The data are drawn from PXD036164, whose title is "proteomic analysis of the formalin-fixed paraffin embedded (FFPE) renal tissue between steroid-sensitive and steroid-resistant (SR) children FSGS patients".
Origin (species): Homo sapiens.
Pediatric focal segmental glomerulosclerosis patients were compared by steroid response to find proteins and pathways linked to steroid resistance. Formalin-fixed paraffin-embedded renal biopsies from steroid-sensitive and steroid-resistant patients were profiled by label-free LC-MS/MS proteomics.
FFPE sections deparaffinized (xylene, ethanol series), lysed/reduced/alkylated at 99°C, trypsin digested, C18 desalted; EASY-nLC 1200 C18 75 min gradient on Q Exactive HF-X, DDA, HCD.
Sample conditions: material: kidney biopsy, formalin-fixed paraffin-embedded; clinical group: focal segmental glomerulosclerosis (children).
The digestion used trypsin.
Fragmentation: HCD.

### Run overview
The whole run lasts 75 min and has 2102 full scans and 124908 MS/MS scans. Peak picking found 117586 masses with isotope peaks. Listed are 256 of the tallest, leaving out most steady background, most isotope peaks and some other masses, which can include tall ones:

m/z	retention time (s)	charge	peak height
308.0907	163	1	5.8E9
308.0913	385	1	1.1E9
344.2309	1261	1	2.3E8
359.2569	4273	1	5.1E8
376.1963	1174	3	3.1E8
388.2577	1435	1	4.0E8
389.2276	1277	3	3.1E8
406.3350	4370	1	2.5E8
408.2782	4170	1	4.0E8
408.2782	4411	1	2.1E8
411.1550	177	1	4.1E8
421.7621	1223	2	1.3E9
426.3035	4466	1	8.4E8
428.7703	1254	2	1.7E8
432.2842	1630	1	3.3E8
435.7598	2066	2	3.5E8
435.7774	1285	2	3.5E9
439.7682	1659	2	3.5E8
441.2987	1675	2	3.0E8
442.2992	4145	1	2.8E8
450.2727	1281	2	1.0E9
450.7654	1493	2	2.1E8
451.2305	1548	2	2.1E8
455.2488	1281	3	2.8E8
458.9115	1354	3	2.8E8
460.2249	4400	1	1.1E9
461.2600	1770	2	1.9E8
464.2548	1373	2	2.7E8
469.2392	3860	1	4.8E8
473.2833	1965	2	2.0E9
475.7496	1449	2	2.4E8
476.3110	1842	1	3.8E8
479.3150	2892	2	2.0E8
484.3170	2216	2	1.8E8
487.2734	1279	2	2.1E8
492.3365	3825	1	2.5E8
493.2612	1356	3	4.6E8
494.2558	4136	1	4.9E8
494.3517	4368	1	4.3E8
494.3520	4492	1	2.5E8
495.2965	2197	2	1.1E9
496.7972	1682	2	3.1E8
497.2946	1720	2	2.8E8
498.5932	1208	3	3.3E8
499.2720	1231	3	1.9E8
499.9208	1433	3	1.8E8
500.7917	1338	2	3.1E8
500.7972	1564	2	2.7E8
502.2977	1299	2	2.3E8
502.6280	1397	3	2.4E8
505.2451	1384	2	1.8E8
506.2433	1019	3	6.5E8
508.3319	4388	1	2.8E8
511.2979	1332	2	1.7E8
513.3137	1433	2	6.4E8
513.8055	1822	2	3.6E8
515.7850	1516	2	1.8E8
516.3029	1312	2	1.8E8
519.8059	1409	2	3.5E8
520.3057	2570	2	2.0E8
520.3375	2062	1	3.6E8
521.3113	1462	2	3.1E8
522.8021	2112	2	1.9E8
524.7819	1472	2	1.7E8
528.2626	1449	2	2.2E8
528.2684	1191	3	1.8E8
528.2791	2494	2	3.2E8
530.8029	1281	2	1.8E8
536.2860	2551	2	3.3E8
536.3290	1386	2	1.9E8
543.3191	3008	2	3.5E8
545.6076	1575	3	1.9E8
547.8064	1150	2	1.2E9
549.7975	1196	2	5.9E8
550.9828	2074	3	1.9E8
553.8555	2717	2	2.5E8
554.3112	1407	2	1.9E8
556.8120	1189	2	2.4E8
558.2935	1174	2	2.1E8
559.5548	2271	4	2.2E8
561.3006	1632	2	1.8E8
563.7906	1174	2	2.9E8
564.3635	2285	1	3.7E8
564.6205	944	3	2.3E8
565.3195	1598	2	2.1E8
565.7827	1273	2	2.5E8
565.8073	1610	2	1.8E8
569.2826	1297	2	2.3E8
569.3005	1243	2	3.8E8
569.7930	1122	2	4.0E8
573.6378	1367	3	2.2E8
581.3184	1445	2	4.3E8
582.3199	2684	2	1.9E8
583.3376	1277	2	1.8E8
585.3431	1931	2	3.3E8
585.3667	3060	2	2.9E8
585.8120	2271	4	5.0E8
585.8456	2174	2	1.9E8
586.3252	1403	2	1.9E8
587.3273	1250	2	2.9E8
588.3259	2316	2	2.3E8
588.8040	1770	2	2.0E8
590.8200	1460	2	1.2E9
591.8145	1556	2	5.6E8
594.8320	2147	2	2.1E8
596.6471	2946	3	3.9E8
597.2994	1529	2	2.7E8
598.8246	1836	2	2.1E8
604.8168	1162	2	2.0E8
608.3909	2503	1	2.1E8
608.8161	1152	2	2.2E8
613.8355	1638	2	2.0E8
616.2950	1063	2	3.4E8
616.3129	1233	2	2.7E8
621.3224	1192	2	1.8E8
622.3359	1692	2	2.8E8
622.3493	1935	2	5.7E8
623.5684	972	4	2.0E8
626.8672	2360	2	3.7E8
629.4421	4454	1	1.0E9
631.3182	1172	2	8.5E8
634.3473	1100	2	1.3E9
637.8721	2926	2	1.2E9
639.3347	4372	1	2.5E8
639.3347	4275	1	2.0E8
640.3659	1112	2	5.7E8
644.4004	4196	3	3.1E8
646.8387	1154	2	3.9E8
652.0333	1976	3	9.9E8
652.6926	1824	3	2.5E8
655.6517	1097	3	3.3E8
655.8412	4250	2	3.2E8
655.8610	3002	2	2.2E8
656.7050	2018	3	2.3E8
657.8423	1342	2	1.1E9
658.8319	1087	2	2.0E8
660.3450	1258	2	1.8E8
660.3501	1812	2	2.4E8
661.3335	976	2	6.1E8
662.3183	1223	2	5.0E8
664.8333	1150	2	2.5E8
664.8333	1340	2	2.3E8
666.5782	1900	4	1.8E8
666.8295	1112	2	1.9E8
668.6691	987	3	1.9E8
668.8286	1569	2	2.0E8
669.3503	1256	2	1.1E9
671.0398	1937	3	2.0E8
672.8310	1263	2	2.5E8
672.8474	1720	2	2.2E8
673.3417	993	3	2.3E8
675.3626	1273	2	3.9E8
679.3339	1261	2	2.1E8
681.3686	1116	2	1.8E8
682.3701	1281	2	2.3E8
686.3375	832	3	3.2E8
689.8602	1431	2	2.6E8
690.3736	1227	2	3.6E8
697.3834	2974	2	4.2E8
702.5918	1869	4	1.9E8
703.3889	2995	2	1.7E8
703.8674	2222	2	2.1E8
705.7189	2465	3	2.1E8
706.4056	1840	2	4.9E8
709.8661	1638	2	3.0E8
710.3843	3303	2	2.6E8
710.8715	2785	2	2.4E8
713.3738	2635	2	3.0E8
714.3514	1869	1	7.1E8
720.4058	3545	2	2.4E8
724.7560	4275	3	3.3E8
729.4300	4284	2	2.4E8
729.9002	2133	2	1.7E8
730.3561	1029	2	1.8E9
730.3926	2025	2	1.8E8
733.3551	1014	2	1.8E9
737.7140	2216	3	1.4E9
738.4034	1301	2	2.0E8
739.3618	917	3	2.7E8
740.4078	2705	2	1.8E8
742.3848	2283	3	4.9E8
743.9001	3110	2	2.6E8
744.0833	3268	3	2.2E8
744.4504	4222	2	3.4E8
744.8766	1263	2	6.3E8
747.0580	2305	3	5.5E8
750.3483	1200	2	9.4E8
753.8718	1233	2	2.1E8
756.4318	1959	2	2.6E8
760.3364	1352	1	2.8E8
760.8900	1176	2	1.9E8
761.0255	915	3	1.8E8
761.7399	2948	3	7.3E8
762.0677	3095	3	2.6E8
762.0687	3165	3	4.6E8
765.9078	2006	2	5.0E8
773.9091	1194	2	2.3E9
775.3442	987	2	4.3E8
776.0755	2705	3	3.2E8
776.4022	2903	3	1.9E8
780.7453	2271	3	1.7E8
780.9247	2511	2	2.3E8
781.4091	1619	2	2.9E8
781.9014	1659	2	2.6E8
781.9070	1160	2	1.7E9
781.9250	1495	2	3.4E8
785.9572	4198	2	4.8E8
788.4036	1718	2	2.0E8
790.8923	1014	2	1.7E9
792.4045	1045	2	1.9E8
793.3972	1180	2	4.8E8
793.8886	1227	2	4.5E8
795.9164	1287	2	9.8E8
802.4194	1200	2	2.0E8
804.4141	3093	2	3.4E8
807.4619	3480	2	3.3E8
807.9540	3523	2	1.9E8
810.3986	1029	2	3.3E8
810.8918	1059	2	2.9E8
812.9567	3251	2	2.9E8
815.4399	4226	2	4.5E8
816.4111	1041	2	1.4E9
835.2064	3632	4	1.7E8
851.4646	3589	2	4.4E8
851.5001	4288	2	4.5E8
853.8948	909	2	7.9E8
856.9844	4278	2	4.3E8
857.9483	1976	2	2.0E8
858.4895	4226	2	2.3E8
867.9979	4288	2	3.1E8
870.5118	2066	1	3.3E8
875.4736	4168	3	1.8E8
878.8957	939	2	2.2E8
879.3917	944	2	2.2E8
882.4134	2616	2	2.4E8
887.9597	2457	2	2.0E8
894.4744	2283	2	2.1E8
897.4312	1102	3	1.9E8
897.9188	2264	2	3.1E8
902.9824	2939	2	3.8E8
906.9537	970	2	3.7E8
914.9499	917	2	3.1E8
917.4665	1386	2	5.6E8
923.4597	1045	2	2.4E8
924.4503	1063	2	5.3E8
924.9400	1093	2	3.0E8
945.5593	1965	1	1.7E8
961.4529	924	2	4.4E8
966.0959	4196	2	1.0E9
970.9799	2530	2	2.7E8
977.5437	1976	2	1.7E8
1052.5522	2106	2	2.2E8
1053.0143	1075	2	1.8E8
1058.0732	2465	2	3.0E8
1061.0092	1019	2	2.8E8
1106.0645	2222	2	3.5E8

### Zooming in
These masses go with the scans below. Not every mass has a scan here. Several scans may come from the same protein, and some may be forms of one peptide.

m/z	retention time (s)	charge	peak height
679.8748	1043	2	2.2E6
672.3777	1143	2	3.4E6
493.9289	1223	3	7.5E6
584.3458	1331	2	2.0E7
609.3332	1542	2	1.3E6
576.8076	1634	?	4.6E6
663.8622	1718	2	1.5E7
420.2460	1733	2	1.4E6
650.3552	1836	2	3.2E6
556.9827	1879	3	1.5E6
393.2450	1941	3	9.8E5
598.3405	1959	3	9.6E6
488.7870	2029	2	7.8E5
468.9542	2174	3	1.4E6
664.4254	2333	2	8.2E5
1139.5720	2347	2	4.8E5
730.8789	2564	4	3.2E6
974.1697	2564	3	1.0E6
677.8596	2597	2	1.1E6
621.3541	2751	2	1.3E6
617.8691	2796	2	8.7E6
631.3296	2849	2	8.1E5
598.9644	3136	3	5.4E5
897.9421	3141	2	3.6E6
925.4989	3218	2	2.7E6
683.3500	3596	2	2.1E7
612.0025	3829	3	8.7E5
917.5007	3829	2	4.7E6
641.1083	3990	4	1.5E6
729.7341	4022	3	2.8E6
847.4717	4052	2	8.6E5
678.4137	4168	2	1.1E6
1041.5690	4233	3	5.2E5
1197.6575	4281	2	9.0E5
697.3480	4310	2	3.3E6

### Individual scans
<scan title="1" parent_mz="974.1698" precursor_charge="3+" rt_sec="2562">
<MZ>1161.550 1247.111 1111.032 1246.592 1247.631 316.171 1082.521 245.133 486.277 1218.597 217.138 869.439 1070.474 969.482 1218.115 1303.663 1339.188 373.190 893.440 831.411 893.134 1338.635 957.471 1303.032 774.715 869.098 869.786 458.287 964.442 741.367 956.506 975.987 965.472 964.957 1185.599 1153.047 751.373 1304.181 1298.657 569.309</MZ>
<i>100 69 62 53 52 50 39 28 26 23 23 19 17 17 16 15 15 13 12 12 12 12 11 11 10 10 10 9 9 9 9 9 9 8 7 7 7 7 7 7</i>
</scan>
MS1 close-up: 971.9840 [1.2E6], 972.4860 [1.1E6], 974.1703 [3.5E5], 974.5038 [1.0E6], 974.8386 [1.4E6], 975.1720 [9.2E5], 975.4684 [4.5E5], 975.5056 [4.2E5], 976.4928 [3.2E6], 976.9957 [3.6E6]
Plausible peptides:
- MLALGITGPEGHELC[Carbamidomethyl]RPEAVEAEATLR, fairly confident, 90%
Source protein: Dihydropyrimidinase (DPYS, Q14117)
Matched peaks: a2+ 217.14 | b2+ 245.13 | b3+ 316.17 | b5+ 486.28 | y13++ 751.37 | y24+++ 869.10 | y24+++ 13C 869.44 | y17++ 969.48 | y19++ 1082.52 | y20++ 1111.03 | y21-NH3++ 1153.05 | y21++ 1161.55 | y11+ 1185.60 | y22++ 1218.12 | y23++ 1246.59

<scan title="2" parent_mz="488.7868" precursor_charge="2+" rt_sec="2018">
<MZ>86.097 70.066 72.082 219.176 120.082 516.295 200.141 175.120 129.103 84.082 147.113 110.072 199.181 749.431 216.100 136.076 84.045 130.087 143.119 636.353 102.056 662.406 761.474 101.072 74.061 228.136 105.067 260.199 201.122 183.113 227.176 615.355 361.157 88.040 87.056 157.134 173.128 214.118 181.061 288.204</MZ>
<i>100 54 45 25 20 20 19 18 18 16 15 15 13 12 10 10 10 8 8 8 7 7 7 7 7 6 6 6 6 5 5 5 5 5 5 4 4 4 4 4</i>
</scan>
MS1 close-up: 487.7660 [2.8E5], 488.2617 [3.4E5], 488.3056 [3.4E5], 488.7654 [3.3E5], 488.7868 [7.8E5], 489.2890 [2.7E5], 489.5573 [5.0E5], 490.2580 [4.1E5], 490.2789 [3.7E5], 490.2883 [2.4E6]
Plausible peptides:
- SQVFNILR, fairly confident, 95%
Source protein: Adenosine deaminase 2 (ADA2, Q9NZK5)
Matched peaks: immonium V 72.08 | immonium Q-NH3 84.05 | immonium L/I 86.10 | immonium N 87.06 | immonium Q 101.07 | immonium F 120.08 | y1+ 175.12 | b2+ 216.10 | y2+ 288.20 | y5+ 662.41 | y6+ 761.47

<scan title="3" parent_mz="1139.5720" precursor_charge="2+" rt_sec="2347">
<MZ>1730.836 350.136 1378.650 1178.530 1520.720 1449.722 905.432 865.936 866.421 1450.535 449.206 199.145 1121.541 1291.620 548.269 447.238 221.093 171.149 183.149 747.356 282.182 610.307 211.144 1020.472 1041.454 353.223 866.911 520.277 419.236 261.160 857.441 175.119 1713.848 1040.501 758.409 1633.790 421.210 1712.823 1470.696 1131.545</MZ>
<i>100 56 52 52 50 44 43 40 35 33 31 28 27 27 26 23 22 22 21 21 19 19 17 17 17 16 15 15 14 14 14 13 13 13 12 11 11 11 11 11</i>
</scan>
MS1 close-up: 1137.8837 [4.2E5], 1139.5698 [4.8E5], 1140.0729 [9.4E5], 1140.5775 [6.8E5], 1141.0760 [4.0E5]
Plausible peptides:
- VVYGEPIAASLGTDGTHYWNK, confident, 99%
Source protein: Dihydropyrimidinase (DPYS, Q14117)
Matched peaks: a2+ 171.15 | internal PI-CO 183.15 | b2+ 199.15 | internal PI 211.14 | internal YG 221.09 | y2+ 261.16 | internal PIA 282.18 | internal YGE 350.14 | internal PIAA 353.22 | b4+ 419.24 | y3+ 447.24 | internal VYGE 449.21 | a5+ 520.28 | b5+ 548.27 | y4+ 610.31 | y5+ 747.36 | b7+ 758.41 | y16++ 865.94 | y7+ 905.43 | y8+ 1020.47 | y19++ 1040.50 | y10+ 1178.53 | y11+ 1291.62 | y12+ 1378.65 | y14+ 1520.72 | y15+ 1633.79 | y16-H2O+ 1712.82 | y16-NH3+ 1713.85 | y16+ 1730.84

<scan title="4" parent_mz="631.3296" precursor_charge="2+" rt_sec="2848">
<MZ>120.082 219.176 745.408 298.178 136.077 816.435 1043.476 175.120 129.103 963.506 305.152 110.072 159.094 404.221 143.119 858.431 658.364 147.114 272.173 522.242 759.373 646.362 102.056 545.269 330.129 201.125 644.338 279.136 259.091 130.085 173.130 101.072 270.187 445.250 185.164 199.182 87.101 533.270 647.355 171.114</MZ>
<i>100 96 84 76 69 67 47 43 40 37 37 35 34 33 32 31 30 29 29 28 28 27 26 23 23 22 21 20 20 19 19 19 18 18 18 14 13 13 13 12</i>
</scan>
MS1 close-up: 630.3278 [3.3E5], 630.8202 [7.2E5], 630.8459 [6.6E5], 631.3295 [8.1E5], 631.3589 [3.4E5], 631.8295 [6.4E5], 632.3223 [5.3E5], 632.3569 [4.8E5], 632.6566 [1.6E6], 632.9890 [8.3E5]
Plausible peptides:
- [Formyl]-IYVVDVGSEPR, fairly confident, 85%
Source protein: Methanethiol oxidase (SELENBP1, Q13228)
Matched peaks: immonium E 102.06 | immonium Y 136.08 | y1+ 175.12 | y2+ 272.17 | b2+ 305.15 | b3+ 404.22 | y5+ 545.27 | y6+ 644.34 | y7+ 759.37 | y8+ 858.43

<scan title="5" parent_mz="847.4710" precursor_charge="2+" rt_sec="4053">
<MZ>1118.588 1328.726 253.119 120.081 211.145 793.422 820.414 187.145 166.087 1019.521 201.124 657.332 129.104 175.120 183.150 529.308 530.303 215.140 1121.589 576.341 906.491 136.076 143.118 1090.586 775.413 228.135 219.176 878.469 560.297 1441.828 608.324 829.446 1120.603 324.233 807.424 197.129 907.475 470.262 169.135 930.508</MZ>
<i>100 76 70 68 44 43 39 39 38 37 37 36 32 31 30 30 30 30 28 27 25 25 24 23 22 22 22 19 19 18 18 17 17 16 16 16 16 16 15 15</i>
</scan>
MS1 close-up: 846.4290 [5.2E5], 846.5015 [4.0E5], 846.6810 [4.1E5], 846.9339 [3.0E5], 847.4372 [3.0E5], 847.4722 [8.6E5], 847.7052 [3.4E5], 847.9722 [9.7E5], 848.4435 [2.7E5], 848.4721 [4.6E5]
Plausible peptides:
- VGEALVSHPEVPLISF, confident, 98%
Source protein: 2-aminomuconic semialdehyde dehydrogenase (ALDH8A1, Q9H2A2)
Matched peaks: immonium F 120.08 | a2+ 129.10 | y1+ 166.09 | internal VP-CO 169.14 | internal PL-CO 183.15 | internal VP 197.13 | internal IS 201.12 | internal PL 211.15 | y2+ 253.12 | b5+ 470.26 | y5+ 576.34 | b12++ 608.32 | b8-H2O+ 775.41 | b8+ 793.42 | b10+ 1019.52 | a11+ 1090.59 | b11+ 1118.59 | b13+ 1328.73

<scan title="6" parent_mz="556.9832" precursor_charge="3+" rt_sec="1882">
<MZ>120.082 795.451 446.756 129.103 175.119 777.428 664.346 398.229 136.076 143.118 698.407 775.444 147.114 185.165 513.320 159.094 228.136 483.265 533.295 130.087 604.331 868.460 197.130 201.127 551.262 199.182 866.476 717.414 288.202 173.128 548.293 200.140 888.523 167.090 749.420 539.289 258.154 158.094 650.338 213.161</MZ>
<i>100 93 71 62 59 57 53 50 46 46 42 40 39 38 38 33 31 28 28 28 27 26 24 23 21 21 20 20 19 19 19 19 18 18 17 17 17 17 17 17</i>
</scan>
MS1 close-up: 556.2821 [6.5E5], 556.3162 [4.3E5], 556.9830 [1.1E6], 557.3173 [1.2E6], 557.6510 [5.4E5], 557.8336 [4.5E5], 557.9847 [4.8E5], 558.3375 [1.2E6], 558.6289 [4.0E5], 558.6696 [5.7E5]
Plausible peptides:
- [Carbamidomethyl]-ALGHDLLPPGGAPAGLR, tentative, 40%
- ALGH[Carbamidomethyl]DLLPPGGAPAGLR, doubtful, 30%
Same sequence; the site is what is uncertain.
Source protein: Dihydropyrimidinase (DPYS, Q14117), if the peptide is right
Matched peaks (top candidate): y1-NH3+ 158.09 | y1+ 175.12 | y2+ 288.20 | y9++ 398.23 | y10++ 446.76 | y5+ 513.32 | b5+ 551.26 | b6+ 664.35 | y8+ 698.41 | b7+ 777.43 | y9+ 795.45

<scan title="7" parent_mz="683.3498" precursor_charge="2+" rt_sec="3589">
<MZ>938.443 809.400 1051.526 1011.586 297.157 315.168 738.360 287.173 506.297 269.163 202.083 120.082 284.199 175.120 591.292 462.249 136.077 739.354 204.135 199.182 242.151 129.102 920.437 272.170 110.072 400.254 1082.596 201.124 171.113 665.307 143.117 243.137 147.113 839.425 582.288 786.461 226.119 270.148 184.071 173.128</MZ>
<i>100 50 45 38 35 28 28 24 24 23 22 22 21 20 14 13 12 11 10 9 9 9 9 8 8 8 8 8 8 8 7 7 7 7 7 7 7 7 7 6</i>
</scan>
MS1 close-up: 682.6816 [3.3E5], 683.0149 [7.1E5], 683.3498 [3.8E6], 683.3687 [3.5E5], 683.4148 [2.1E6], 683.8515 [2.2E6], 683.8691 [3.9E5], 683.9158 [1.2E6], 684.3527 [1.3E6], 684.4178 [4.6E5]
Plausible peptides:
- GGSLIEAFETWR, confident, 99%
Source protein: Dihydropyrimidinase (DPYS, Q14117)
Matched peaks: immonium F 120.08 | internal SL-CO 173.13 | y1+ 175.12 | b3-H2O+ 184.07 | internal SL 201.12 | b3+ 202.08 | internal IE 243.14 | a4+ 287.17 | b4-H2O+ 297.16 | b4+ 315.17 | y3+ 462.25 | y4+ 591.29 | y5+ 738.36 | y6+ 809.40 | y7-H2O+ 920.44 | y7+ 938.44 | y8+ 1051.53

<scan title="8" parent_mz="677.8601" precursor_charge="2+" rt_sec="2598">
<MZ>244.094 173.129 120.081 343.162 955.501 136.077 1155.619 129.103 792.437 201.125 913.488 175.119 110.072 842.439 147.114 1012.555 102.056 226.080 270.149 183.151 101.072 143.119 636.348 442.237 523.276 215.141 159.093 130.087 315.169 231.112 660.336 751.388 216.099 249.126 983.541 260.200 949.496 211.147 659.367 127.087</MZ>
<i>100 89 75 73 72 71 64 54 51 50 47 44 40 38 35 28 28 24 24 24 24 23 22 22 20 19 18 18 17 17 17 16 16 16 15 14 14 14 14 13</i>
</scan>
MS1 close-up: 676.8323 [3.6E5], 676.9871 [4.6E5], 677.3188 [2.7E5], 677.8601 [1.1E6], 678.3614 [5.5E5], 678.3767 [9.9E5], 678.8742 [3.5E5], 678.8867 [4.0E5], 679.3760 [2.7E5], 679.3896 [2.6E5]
Plausible peptides:
- [Formyl]-SQVVAGTNYFIK, fairly confident, 90%
Source protein: Cystatin-B (CSTB, P04080)
Matched peaks: immonium Q 101.07 | immonium F 120.08 | y1-H2O+ 129.10 | y1-NH3+ 130.09 | immonium Y 136.08 | y1+ 147.11 | a2+ 216.10 | b2-H2O+ 226.08 | b2+ 244.09 | y2+ 260.20 | a3+ 315.17 | b3+ 343.16 | b4+ 442.24 | y7+ 842.44 | y8+ 913.49 | y9+ 1012.56

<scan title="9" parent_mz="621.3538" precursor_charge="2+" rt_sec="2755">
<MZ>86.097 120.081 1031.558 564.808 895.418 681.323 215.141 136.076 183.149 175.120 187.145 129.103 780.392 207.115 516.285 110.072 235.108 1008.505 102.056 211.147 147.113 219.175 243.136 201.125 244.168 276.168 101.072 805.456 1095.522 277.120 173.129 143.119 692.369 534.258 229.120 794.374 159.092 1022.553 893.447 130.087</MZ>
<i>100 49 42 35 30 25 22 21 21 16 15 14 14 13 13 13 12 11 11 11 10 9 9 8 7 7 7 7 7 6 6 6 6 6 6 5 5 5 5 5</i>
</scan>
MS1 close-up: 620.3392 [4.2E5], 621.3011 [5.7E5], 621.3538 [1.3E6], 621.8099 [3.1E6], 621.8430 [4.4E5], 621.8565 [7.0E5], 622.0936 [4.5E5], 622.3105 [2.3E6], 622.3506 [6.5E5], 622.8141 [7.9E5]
Plausible peptides:
- LPPELFEQLR, confident, 99%
Source protein: UNC5C-like protein (UNC5CL, Q8IV45)
Matched peaks: immonium L/I 86.10 | immonium Q 101.07 | immonium E 102.06 | immonium F 120.08 | y1+ 175.12 | a2+ 183.15 | b2+ 211.15 | internal EL-CO 215.14 | internal EL 243.14 | internal FE 277.12 | y8++ 516.29 | y9++ 564.81 | y5+ 692.37 | y6+ 805.46 | y8+ 1031.56
Likely also present: FSIDVFEETR (2+), giving b2+ 235.11 | y2+ 276.17 | y5+ 681.32 | y6+ 780.39 | y7+ 895.42 | y8+ 1008.51

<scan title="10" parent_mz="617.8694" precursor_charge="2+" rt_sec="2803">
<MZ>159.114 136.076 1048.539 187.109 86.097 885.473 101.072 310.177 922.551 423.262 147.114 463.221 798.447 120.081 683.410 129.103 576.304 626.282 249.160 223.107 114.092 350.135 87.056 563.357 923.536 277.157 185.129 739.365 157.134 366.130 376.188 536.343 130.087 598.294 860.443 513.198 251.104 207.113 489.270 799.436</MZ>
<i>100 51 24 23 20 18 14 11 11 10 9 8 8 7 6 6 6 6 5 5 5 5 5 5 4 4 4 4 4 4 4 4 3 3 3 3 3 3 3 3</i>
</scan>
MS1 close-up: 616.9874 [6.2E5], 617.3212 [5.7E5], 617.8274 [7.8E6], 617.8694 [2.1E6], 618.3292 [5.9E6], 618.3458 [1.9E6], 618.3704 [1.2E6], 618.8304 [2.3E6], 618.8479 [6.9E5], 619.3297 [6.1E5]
Plausible peptides:
- LAQPYVGVFLK, fairly confident, 90%
Source protein: Lon protease homolog, mitochondrial (LONP1, P36776)
Matched peaks: immonium L/I 86.10 | immonium Q 101.07 | immonium F 120.08 | y1-H2O+ 129.10 | y1-NH3+ 130.09 | immonium Y 136.08 | y1+ 147.11 | a2+ 157.13 | b2+ 185.13 | y5+ 563.36 | y8+ 922.55

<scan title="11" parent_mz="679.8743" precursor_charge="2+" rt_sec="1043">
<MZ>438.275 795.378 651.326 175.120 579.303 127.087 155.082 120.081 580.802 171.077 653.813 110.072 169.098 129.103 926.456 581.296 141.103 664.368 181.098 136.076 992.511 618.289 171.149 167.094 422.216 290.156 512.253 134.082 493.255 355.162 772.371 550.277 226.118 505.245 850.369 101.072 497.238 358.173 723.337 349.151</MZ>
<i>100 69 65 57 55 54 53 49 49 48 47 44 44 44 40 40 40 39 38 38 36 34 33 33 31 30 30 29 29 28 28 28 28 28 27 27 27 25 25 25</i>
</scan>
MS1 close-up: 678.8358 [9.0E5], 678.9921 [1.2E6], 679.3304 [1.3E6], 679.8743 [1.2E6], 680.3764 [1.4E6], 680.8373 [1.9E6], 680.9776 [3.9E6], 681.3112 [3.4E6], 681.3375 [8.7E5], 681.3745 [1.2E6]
Plausible peptides:
- VVPAGEAAPEPPPK, fairly confident, 90%
Source protein: Exocyst complex component 3-like protein 2 (EXOC3L2, Q2M3D2)
Matched peaks: y1-H2O+ 129.10 | a2+ 171.15 | y4+ 438.28 | y5-NH3+ 550.28 | y12++ 580.80 | y6+ 664.37 | y10+ 992.51

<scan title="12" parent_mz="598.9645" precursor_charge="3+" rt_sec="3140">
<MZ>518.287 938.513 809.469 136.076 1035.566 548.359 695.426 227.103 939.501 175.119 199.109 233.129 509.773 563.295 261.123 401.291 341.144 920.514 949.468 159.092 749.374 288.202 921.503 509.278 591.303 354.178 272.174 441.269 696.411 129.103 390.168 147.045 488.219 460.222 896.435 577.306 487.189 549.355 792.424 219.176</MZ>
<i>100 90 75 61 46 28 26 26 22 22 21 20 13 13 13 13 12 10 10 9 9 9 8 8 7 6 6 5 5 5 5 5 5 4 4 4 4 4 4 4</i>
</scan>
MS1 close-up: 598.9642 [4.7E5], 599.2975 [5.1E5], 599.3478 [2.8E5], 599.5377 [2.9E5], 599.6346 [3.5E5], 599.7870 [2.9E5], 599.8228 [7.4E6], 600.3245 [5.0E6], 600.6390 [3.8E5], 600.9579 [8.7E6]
Plausible peptides:
- PGGAAPLGYDFWYQPR, fairly confident, 90%
Source protein: Methanethiol oxidase (SELENBP1, Q13228)
Matched peaks: immonium Y 136.08 | immonium W 159.09 | y1+ 175.12 | y2+ 272.17 | b5+ 354.18 | y4+ 563.30 | y5+ 749.37

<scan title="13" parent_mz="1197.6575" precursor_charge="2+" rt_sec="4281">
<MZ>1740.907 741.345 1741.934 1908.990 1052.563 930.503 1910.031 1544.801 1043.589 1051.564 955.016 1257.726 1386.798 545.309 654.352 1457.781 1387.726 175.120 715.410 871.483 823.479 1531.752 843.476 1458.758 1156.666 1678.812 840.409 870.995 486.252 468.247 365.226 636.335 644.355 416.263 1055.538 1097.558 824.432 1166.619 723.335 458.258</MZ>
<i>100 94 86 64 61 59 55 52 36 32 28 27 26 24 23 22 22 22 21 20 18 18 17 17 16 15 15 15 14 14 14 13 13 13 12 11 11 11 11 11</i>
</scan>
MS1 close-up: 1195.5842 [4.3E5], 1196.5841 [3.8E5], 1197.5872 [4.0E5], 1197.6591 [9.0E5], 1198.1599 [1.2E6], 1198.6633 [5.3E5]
Plausible peptides:
- VLGSEPAPVSAETLLSQAVEQLR, confident, 99%
Source protein: Pleckstrin homology domain-containing family O member 2 (PLEKHO2, Q8TD55)
Matched peaks: y1+ 175.12 | y3+ 416.26 | b5-H2O+ 468.25 | b5+ 486.25 | y4+ 545.31 | b7-H2O+ 636.34 | b7+ 654.35 | y6+ 715.41 | y7+ 843.48 | y16++ 871.00 | y8+ 930.50 | y18++ 955.02 | y9+ 1043.59 | y10+ 1156.67 | y11+ 1257.73 | y13+ 1457.78 | y14+ 1544.80

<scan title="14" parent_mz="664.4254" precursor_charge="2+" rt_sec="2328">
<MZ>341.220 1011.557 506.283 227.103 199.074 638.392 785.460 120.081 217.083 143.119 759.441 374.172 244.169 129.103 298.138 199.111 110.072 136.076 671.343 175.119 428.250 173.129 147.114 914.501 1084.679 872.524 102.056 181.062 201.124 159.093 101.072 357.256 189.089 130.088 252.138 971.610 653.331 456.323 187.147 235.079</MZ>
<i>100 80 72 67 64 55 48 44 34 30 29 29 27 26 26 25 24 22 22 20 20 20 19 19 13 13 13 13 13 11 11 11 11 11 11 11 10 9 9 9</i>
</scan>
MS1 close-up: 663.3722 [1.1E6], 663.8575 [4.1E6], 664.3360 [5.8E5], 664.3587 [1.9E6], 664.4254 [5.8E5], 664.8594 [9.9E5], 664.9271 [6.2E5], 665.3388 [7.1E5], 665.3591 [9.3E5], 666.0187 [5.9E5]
Plausible peptides:
- TK[Methyl]LVLPSLISSR, tentative, 40%
Source protein: Methanethiol oxidase (SELENBP1, Q13228), if the peptide is right
Matched peaks: y1+ 175.12 | b2+ 244.17 | b3+ 357.26 | y8-NH3++ 428.25 | b4+ 456.32 | y7+ 759.44 | y8+ 872.52 | y9+ 971.61 | y10+ 1084.68

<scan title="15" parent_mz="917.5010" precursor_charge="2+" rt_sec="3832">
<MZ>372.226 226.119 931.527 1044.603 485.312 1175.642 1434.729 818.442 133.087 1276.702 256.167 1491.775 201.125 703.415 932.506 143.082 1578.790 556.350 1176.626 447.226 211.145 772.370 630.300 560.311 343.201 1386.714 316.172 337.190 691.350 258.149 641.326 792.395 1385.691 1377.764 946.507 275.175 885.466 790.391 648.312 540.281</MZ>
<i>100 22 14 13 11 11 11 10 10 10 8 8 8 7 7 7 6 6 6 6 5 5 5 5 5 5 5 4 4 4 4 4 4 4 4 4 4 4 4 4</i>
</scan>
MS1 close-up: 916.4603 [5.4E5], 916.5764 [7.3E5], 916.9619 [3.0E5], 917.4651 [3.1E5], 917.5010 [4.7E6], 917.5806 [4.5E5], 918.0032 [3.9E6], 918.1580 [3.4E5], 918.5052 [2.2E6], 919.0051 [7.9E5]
Plausible peptides:
- AALSGGTTMIIDFAIPQK, confident, 99%
Source protein: Dihydropyrimidinase (DPYS, Q14117)
Matched peaks: b2+ 143.08 | internal LS 201.13 | internal IP 211.15 | internal PQ 226.12 | b3+ 256.17 | y2-NH3+ 258.15 | y2+ 275.18 | b4+ 343.20 | y3+ 372.23 | internal TTMI 447.23 | y4+ 485.31 | b7-H2O+ 540.28 | y5+ 556.35 | b8-H2O+ 641.33 | y6+ 703.42 | b9-H2O+ 772.37 | b9+ 790.39 | y7+ 818.44 | b10-H2O+ 885.47 | y8+ 931.53 | y9+ 1044.60 | y10+ 1175.64 | y11+ 1276.70 | y12+ 1377.76 | y14+ 1491.78 | y15+ 1578.79

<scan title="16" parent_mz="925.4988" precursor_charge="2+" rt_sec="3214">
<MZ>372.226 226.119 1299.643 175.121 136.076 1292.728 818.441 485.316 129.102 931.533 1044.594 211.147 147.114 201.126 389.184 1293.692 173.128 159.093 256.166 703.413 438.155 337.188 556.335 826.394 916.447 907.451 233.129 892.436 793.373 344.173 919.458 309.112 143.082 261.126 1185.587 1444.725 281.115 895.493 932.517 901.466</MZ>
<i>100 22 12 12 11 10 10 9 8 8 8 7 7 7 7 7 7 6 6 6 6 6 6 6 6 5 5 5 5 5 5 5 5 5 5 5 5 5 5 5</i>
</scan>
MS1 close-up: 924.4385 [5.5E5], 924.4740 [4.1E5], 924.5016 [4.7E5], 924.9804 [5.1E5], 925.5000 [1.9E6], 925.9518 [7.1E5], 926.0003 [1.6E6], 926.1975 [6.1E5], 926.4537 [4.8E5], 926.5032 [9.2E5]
Relative to scan 15, the neutral mass is about 16.00 Da heavier. Shared peaks include scan 15's b2+, b3+, y3+, y4+, y6+, y7+, y8+ and y9+.
Plausible peptides:
- AALSGGTTM[Oxidation]IIDFAIPQK, confident, 99%
Source protein: Dihydropyrimidinase (DPYS, Q14117)
Matched peaks: y1-H2O+ 129.10 | b2+ 143.08 | y1+ 147.11 | internal LS-CO 173.13 | internal LS 201.13 | internal IP 211.15 | internal PQ 226.12 | b3+ 256.17 | internal M[Oxidation]I 261.13 | y3+ 372.23 | y4+ 485.32 | y5+ 556.34 | y6+ 703.41 | y7+ 818.44 | b10+ 919.46 | y8+ 931.53 | y9+ 1044.59

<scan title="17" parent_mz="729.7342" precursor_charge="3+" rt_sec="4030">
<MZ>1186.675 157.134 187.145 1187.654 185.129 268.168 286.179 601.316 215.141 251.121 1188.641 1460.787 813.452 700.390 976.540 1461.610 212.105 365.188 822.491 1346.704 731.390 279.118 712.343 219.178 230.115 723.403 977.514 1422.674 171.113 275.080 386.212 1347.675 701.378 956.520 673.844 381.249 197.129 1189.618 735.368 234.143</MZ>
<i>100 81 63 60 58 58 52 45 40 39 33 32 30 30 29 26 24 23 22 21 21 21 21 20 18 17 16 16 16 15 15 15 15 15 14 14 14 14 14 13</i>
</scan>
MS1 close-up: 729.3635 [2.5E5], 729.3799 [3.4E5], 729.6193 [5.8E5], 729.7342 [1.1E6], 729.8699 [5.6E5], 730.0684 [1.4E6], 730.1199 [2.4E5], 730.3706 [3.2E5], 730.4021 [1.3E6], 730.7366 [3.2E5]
Plausible peptides:
- AITIASAVNC[Carbamidomethyl]PLYIVHVMSK, confident, 99%
Source protein: Dihydropyrimidinase (DPYS, Q14117)
Matched peaks: a2+ 157.13 | internal AV 171.11 | b2+ 185.13 | internal IT-CO 187.15 | internal IT-H2O 197.13 | internal ASA-H2O 212.11 | internal IT 215.14 | internal ASA 230.12 | y2+ 234.14 | b3-H2O+ 268.17 | internal NC[Carbamidomethyl] 275.08 | b3+ 286.18 | y3+ 365.19 | b4-H2O+ 381.25 | y5+ 601.32 | y11++ 673.84 | y6+ 700.39 | y7+ 813.45 | y8+ 976.54 | b18++ 977.51 | y10+ 1186.68 | y11+ 1346.70

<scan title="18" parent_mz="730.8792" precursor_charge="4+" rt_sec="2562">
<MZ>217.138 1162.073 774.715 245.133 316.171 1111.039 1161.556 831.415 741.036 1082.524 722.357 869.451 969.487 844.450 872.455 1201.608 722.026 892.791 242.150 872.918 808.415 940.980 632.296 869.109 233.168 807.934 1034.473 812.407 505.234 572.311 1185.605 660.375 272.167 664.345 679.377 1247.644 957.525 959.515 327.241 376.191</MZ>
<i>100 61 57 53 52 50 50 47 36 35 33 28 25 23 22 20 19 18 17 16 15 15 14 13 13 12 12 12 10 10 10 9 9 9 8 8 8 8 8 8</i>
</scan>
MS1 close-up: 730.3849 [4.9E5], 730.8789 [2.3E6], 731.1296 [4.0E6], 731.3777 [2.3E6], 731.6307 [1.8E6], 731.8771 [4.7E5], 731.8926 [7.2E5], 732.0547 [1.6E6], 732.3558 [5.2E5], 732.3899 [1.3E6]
The same neutral mass as scan 1, at another charge and at about the same time. The peaks in common include that scan's b2+, b3+, y11+, y17++, y19++, y20++, y21++ and y24+++.
Plausible peptides:
- MLALGITGPEGHELC[Carbamidomethyl]RPEAVEAEATLR, confident, 99%
Source protein: Dihydropyrimidinase (DPYS, Q14117)
Matched peaks: a2+ 217.14 | internal ALG 242.15 | b2+ 245.13 | b3+ 316.17 | y5-NH3+ 572.31 | y6+ 660.38 | y19+++ 722.03 | y19+++ 13C 722.36 | y20+++ 741.04 | y21+++ 774.72 | y14++ 807.93 | y22+++ 812.41 | y23+++ 831.42 | y24+++ 869.11 | y24+++ 13C 869.45 | y15++ 872.46 | y25+++ 892.79 | y16++ 940.98 | y9+ 959.52 | y17++ 969.49 | y19++ 1082.52 | y20++ 1111.04 | y21++ 1161.56 | y11+ 1185.61

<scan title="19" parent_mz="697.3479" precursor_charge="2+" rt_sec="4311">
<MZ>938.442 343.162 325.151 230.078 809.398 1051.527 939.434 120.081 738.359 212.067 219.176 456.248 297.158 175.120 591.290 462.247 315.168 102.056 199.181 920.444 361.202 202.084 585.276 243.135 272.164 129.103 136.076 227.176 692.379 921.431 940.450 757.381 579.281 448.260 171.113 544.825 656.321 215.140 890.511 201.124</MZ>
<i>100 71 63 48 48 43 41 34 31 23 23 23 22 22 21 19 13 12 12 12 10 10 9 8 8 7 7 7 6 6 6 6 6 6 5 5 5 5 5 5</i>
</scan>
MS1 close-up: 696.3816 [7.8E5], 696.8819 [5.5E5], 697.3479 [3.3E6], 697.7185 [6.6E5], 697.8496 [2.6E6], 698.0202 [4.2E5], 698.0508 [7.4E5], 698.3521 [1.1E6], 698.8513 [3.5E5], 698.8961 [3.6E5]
Compared with scan 7, this peptide measures about 28.00 Da heavier. Recurring here: scan 7's y1+, y3+, y4+, y5+, y6+, y7+ and y8+. Shifted by that mass: scan 7's b3+ to 230.08, b4+ to 343.16.
Plausible peptides:
- [Formyl]-GGSLIEAFETWR, fairly confident, 90%
Source protein: Dihydropyrimidinase (DPYS, Q14117)
Matched peaks: immonium E 102.06 | immonium F 120.08 | y1+ 175.12 | internal LI-CO 199.18 | internal SL 201.12 | a3+ 202.08 | b3-H2O+ 212.07 | internal IE-CO 215.14 | internal LI 227.18 | b3+ 230.08 | internal IE 243.14 | a4+ 315.17 | b4-H2O+ 325.15 | b4+ 343.16 | y2+ 361.20 | b5+ 456.25 | y3+ 462.25 | y4+ 591.29 | b7+ 656.32 | y5+ 738.36 | y6+ 809.40 | y7+ 938.44 | y8+ 1051.53

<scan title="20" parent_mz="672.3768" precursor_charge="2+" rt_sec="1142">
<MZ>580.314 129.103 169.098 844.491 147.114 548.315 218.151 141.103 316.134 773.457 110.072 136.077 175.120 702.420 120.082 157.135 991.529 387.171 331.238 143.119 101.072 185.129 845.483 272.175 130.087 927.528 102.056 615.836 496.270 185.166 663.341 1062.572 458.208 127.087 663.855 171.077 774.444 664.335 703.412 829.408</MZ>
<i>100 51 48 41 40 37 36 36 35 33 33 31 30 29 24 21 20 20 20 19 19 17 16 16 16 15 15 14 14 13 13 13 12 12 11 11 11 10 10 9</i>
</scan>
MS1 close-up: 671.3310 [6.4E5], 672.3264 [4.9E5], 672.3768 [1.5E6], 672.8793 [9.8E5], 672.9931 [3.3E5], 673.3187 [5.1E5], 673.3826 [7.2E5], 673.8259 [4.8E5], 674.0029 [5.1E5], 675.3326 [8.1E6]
Plausible peptides:
- IAPAM[Oxidation]AAGNTVIAK, confident, 99%
Source protein: 2-aminomuconic semialdehyde dehydrogenase (ALDH8A1, Q9H2A2)
Matched peaks: y1-H2O+ 129.10 | y1-NH3+ 130.09 | internal AP-CO 141.10 | y1+ 147.11 | a2+ 157.14 | internal AP 169.10 | b2+ 185.13 | y2+ 218.15 | internal PAM[Oxidation] 316.13 | y3+ 331.24 | internal APAM[Oxidation] 387.17 | internal PAM[Oxidation]AA 458.21 | y10++ 496.27 | y12-CH4SO++ 548.32 | y12++ 580.31 | y13++ 615.84 | parent-NH3++ 663.86 | y7+ 702.42 | y8+ 773.46 | y9+ 844.49 | y10-CH4SO+ 927.53 | y10+ 991.53 | y11+ 1062.57

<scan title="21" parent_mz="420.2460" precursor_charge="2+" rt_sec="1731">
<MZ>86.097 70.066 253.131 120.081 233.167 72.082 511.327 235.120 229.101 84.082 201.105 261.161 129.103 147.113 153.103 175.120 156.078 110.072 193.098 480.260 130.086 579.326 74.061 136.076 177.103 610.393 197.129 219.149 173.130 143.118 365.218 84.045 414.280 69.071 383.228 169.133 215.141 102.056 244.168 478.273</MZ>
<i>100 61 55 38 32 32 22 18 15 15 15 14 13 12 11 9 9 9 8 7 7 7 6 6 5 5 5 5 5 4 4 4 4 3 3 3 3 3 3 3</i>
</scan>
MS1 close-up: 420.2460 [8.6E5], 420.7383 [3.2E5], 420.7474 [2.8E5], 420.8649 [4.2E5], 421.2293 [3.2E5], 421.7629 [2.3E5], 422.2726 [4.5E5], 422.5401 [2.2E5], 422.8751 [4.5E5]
Plausible peptides:
- FIVGFTR, fairly confident, 90%
Source protein: ATP-dependent translocase ABCB1 (ABCB1, P08183) (or a close relative)
Matched peaks: immonium V 72.08 | immonium T 74.06 | immonium L/I 86.10 | immonium F 120.08 | y1+ 175.12 | a2+ 233.17 | b2+ 261.16 | y4+ 480.26 | y5+ 579.33

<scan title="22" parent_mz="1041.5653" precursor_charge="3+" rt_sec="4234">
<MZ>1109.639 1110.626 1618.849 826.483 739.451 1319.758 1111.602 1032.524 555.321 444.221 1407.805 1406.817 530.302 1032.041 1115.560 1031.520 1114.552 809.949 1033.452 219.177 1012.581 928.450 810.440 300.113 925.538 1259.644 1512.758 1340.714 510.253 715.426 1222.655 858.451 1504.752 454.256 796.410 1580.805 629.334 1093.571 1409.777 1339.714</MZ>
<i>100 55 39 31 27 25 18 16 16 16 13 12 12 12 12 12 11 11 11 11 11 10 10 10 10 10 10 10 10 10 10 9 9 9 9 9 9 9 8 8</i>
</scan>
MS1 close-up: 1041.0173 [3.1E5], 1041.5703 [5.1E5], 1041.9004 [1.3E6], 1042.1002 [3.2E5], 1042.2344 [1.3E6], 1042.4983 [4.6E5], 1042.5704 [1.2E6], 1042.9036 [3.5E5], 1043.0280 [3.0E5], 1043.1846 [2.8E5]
Plausible peptides:
- GLTTVFSGIGQPAFQPDSPLPSVSPALSPVR, fairly confident, 90%
Source protein: Espin (ESPN, B1AK53)
Matched peaks: y11++ 555.32 | y7+ 739.45 | y16++ 809.95 | y8+ 826.48 | y9+ 925.54 | y10+ 1012.58 | y11+ 1109.64 | y13+ 1319.76 | y14+ 1406.82

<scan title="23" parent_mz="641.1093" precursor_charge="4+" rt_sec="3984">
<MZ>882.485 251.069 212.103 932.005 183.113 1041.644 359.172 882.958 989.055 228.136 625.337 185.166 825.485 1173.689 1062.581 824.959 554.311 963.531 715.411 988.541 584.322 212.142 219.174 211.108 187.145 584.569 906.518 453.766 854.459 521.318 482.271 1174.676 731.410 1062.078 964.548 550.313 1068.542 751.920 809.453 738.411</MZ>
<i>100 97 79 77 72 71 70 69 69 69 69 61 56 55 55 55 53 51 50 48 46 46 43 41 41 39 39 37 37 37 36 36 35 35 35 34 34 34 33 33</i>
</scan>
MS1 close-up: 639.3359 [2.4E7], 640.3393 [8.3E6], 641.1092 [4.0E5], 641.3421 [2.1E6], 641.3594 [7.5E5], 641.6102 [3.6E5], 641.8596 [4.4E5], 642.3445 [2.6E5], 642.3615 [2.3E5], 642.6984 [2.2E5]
Plausible peptides:
- LNPNFLVDFGK[Methyl]EPLGPALAHELR, leaning, 65%
- LNPNFLVDFGKE[Methyl]PLGPALAHELR, doubtful, 20%
Same sequence; the site is what is uncertain.
Source protein: Methanethiol oxidase (SELENBP1, Q13228)
Matched peaks (top candidate): b2-NH3+ 211.11 | internal NP 212.10 | b2+ 228.14 | internal PNF 359.17 | y8++ 453.77 | y9++ 482.27 | y15+++ 550.31 | y4+ 554.31 | y21++++ 584.32 | y21++++ 13C 584.57 | y5+ 625.34 | y7+ 809.45 | y15++ 824.96 | y16++ 882.49 | y8+ 906.52 | y17++ 932.01 | y9+ 963.53 | y18++ 988.54 | y19++ 1062.08 | y19++ 13C 1062.58 | y11+ 1173.69

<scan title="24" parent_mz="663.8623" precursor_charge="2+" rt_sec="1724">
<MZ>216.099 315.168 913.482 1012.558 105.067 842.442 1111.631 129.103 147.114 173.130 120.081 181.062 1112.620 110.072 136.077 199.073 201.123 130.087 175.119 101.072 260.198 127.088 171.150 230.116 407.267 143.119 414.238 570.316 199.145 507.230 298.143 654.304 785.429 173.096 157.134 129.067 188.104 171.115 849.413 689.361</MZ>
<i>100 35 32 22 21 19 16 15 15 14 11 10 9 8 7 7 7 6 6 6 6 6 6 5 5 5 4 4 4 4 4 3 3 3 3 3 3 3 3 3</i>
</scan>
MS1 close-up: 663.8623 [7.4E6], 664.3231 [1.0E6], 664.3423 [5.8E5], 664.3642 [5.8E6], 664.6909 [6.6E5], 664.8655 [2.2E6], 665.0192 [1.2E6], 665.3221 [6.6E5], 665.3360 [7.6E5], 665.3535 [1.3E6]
Relative to scan 8, the neutral mass is about 28.00 Da lighter. The peaks in common include scan 8's y1+, y2+, y7+, y8+ and y9+. Moved by the same mass: scan 8's b2+ to 216.10, b3+ to 315.17, b4+ to 414.24.
Plausible peptides:
- SQVVAGTNYFIK, confident, 99%
Source protein: Cystatin-B (CSTB, P04080)
Matched peaks: immonium Q 101.07 | immonium F 120.08 | internal AG 129.07 | y1-H2O+ 129.10 | y1-NH3+ 130.09 | immonium Y 136.08 | internal VA-CO 143.12 | y1+ 147.11 | internal VA 171.12 | internal VV-CO 171.15 | a2+ 188.10 | b2-NH3+ 199.07 | internal VV 199.15 | b2+ 216.10 | internal AGT 230.12 | y2+ 260.20 | b3-NH3+ 298.14 | b3+ 315.17 | y3+ 407.27 | b4+ 414.24 | y6+ 785.43 | y7+ 842.44 | y8+ 913.48 | y9+ 1012.56 | y10+ 1111.63

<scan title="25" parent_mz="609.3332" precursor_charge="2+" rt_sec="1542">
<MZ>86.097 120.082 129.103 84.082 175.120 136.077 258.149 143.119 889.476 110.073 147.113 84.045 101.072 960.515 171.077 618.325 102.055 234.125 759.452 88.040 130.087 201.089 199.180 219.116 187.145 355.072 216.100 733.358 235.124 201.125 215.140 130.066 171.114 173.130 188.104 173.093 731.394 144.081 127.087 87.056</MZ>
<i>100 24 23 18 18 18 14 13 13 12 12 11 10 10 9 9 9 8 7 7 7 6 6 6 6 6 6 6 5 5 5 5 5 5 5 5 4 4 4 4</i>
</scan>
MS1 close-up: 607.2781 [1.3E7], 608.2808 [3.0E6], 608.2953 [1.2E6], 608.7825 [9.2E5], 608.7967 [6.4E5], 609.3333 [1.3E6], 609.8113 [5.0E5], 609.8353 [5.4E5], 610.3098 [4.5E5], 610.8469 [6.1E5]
Plausible peptides:
- SGLAGTINLSER, fairly confident, 90%
Source protein: DmX-like protein 1 (DMXL1, Q9Y485)
Matched peaks: immonium E-H2O 84.05 | immonium L/I 86.10 | immonium N 87.06 | immonium E 102.06 | y1+ 175.12 | b3+ 258.15 | y5+ 618.33 | y8+ 889.48 | y9+ 960.52

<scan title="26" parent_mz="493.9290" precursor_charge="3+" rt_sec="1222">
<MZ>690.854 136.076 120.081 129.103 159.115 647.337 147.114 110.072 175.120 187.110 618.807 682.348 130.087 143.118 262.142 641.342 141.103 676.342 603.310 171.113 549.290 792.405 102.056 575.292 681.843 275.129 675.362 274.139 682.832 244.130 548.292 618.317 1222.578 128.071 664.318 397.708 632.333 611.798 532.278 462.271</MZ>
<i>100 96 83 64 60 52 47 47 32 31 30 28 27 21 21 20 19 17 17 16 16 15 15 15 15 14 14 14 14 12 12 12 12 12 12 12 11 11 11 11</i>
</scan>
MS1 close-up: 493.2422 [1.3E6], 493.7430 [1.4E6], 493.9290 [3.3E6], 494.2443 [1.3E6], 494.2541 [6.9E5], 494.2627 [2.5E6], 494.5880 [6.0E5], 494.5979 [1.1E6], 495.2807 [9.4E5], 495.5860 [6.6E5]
Plausible peptides:
- KALEM[Oxidation]VEKC[Carbamidomethyl]LDK, leaning, 70%
Source protein: Centromere protein T (CENPT, Q96BT3), if the peptide is right
Matched peaks: immonium E 102.06 | y1-H2O+ 129.10 | y1-NH3+ 130.09 | y1+ 147.11 | y2-H2O+ 244.13 | y2+ 262.14 | y11++ 676.34 | y6+ 792.41

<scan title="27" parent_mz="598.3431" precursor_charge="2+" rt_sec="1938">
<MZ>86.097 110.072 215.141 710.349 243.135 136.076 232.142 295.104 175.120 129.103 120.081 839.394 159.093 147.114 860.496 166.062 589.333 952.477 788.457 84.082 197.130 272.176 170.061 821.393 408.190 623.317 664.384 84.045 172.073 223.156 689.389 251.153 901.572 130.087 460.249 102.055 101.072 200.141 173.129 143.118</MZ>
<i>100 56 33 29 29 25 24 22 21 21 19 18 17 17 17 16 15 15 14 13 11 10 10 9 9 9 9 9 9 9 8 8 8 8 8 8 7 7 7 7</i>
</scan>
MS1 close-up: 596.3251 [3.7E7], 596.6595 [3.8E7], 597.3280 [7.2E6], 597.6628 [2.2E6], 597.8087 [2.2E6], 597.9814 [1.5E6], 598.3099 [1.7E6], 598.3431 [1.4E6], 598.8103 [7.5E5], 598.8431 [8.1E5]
Plausible peptides:
- [Formyl]-HEIVQTLSLK, tentative, 40%
Source protein: Methanethiol oxidase (SELENBP1, Q13228), if the peptide is right
Matched peaks: immonium E-H2O 84.05 | immonium K-NH3 84.08 | immonium L/I 86.10 | immonium Q 101.07 | immonium E 102.06 | immonium H 110.07 | y1-H2O+ 129.10 | y1-NH3+ 130.09 | y1+ 147.11 | b1+ 166.06 | b2+ 295.10 | b3+ 408.19 | parent-H2O++ 589.33 | y8+ 901.57

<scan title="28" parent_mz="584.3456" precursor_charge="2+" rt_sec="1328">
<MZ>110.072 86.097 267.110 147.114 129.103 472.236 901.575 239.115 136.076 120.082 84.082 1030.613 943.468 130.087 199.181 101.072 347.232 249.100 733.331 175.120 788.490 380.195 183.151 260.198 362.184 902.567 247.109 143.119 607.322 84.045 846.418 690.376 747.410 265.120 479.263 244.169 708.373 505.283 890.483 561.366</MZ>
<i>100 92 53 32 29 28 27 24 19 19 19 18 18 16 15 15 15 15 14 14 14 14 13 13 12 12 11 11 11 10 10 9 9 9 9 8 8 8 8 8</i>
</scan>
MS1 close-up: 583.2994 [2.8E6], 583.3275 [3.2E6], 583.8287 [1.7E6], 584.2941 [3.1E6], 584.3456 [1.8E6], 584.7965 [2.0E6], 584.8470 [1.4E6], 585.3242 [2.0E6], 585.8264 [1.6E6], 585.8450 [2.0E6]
Plausible peptides:
- HEIVQTLSLK, confident, 99%
Source protein: Methanethiol oxidase (SELENBP1, Q13228)
Matched peaks: immonium E-H2O 84.05 | immonium K-NH3 84.08 | immonium L/I 86.10 | immonium Q 101.07 | immonium H 110.07 | y1-H2O+ 129.10 | y1-NH3+ 130.09 | y1+ 147.11 | a2+ 239.12 | b2-H2O+ 249.10 | y2+ 260.20 | b2+ 267.11 | y3+ 347.23 | b3-H2O+ 362.18 | b3+ 380.20 | b4+ 479.26 | y5+ 561.37 | b5+ 607.32 | b6+ 708.37 | y7+ 788.49 | b8-H2O+ 890.48 | y8+ 901.58 | y9+ 1030.61

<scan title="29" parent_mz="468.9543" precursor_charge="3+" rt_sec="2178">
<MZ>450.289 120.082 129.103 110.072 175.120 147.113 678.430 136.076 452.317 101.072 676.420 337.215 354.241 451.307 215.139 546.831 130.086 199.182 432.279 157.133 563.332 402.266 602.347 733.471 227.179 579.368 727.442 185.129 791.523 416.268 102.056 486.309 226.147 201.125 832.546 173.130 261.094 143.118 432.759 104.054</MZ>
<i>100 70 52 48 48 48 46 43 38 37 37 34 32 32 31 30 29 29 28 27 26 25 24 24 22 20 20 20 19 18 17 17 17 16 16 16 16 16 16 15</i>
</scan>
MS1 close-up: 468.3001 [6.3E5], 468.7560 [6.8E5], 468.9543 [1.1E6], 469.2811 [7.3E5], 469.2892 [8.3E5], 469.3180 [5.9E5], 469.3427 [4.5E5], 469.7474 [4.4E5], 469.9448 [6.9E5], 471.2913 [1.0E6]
Plausible peptides:
- LAQPYVGVFLK[Methyl]R, doubtful, 35%
Source protein: Lon protease homolog, mitochondrial (LONP1, P36776), if the peptide is right
Matched peaks: immonium Q 101.07 | immonium F 120.08 | immonium Y 136.08 | a2+ 157.13 | y1+ 175.12 | b2+ 185.13 | y9++ 546.83 | y10-NH3++ 602.35 | y6+ 733.47 | y7+ 832.55

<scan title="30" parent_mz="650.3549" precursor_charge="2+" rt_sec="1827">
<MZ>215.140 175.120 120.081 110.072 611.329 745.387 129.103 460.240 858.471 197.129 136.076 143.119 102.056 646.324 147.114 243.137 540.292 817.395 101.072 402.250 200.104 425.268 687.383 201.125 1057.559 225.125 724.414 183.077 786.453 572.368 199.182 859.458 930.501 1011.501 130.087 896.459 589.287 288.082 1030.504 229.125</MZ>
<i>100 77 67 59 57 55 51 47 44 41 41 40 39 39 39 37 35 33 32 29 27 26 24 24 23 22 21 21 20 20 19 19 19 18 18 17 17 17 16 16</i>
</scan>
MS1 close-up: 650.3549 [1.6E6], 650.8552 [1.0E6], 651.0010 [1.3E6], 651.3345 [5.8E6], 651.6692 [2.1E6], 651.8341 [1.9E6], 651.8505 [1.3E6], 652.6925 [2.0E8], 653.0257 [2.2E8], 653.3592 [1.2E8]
Plausible peptides:
- EIAQLVEDVQR, confident, 99%
Source protein: Homeobox protein cut-like 1 (CUX1, P39880)
Matched peaks: immonium Q 101.07 | a1+ 102.06 | y1+ 175.12 | a2+ 215.14 | b2-H2O+ 225.13 | b2+ 243.14 | y3+ 402.25 | y5+ 646.32 | y6+ 745.39 | y7+ 858.47 | y9+ 1057.56

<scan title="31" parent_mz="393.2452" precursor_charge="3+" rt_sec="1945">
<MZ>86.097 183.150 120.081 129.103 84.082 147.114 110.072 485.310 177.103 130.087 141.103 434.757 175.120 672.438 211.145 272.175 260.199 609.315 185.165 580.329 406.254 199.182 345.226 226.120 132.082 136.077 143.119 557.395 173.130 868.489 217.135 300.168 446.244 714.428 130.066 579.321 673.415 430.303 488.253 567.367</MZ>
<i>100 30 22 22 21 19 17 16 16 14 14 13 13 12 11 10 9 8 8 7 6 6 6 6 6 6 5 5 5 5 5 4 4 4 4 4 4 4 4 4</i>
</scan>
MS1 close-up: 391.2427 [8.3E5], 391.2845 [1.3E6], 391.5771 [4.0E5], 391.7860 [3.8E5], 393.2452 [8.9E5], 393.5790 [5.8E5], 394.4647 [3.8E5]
Plausible peptides:
- PIVGPFHAVLK, confident, 99%
Source protein: Fibulin-1 (FBLN1, P23142)
Matched peaks: immonium K-NH3 84.08 | immonium L/I 86.10 | immonium H 110.07 | immonium F 120.08 | y1-H2O+ 129.10 | y1-NH3+ 130.09 | y1+ 147.11 | a2+ 183.15 | b2+ 211.15 | y2+ 260.20 | y4+ 430.30 | y8++ 434.76 | y5+ 567.37 | y6+ 714.43

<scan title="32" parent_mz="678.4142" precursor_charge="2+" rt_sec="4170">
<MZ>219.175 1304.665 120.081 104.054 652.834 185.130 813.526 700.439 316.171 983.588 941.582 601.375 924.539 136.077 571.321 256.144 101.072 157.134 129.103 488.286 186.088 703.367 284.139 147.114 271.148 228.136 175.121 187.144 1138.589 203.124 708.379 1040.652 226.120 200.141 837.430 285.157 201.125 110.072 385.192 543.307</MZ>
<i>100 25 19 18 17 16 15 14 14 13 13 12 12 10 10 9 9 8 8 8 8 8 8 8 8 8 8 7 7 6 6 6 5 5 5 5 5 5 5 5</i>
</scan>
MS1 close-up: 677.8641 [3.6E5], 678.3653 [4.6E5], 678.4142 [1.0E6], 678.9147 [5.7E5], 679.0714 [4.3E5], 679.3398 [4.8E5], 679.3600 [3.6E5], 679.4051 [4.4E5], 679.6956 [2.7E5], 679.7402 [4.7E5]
Plausible peptides:
- LAMVQLVLNNLK, confident, 99%
Source protein: DmX-like protein 1 (DMXL1, Q9Y485)
Matched peaks: immonium Q 101.07 | immonium M 104.05 | y1-H2O+ 129.10 | y1+ 147.11 | a2+ 157.13 | b2+ 185.13 | b3+ 316.17 | y4+ 488.29 | y5+ 601.38 | y6+ 700.44 | y7+ 813.53 | y8+ 941.58 | y9+ 1040.65

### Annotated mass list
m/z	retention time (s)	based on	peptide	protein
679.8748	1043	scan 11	VVPAGEAAPEPPPK	EXOC3L2
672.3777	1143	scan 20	IAPAM[Oxidation]AAGNTVIAK	ALDH8A1
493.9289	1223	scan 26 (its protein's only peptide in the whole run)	KALEM[Oxidation]VEKC[Carbamidomethyl]LDK (uncertain)	CENPT, if the peptide is right (rests on one peptide)
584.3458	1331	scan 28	HEIVQTLSLK	SELENBP1
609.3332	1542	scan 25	SGLAGTINLSER	DMXL1
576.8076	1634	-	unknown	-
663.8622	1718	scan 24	SQVVAGTNYFIK	CSTB
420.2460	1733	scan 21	FIVGFTR	ABCB1 (or a close relative)
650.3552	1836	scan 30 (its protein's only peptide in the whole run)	EIAQLVEDVQR	CUX1 (rests on one peptide)
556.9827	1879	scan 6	[Carbamidomethyl]-ALGHDLLPPGGAPAGLR (only a guess)	DPYS, if the peptide is right
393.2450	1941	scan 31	PIVGPFHAVLK	FBLN1
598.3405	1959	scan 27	[Formyl]-HEIVQTLSLK (only a guess)	SELENBP1, if the peptide is right
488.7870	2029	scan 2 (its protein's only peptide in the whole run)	SQVFNILR	ADA2 (rests on one peptide)
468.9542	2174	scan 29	LAQPYVGVFLK[Methyl]R (only a guess)	LONP1, if the peptide is right
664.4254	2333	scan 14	TK[Methyl]LVLPSLISSR (only a guess)	SELENBP1, if the peptide is right
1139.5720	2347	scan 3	VVYGEPIAASLGTDGTHYWNK	DPYS
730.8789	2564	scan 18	MLALGITGPEGHELC[Carbamidomethyl]RPEAVEAEATLR	DPYS
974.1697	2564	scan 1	MLALGITGPEGHELC[Carbamidomethyl]RPEAVEAEATLR	DPYS
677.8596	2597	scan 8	[Formyl]-SQVVAGTNYFIK	CSTB
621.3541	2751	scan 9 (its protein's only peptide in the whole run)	LPPELFEQLR	UNC5CL (rests on one peptide)
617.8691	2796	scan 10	LAQPYVGVFLK	LONP1
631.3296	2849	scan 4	[Formyl]-IYVVDVGSEPR	SELENBP1
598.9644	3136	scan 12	PGGAAPLGYDFWYQPR	SELENBP1
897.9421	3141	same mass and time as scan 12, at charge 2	PGGAAPLGYDFWYQPR	SELENBP1
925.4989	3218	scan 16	AALSGGTTM[Oxidation]IIDFAIPQK	DPYS
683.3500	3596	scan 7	GGSLIEAFETWR	DPYS
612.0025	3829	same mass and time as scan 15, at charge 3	AALSGGTTMIIDFAIPQK	DPYS
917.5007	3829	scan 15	AALSGGTTMIIDFAIPQK	DPYS
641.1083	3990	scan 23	LNPNFLVDFGK[Methyl]EPLGPALAHELR (site uncertain)	SELENBP1
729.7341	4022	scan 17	AITIASAVNC[Carbamidomethyl]PLYIVHVMSK	DPYS
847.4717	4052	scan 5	VGEALVSHPEVPLISF	ALDH8A1
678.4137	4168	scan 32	LAMVQLVLNNLK	DMXL1
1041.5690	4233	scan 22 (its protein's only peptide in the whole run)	GLTTVFSGIGQPAFQPDSPLPSVSPALSPVR	ESPN (rests on one peptide)
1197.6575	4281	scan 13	VLGSEPAPVSAETLLSQAVEQLR	PLEKHO2
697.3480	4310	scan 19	[Formyl]-GGSLIEAFETWR	DPYS

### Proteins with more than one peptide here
- Scans 1, 3, 7, 15, 16, 17, 18 and 19: 5 peptides of Dihydropyrimidinase (DPYS, Q14117). These scans cover residues 89-118, 206-252 and 267-287 of its 519 residues. Scan 6 may belong here too.
- Scans 4, 12, 23 and 28: 4 peptides of Methanethiol oxidase (SELENBP1, Q13228). These scans cover residues 104-114, 180-195, 236-245 and 438-460 of its 472 residues. Scans 14 and 27 may belong here too.
- Scans 5 and 20: 2 peptides of 2-aminomuconic semialdehyde dehydrogenase (ALDH8A1, Q9H2A2). These scans cover residues 165-178 and 214-229 of its 487 residues.
- Scans 25 and 32: 2 peptides of DmX-like protein 1 (DMXL1, Q9Y485). These scans cover residues 1844-1855 and 2492-2503 of its 3027 residues.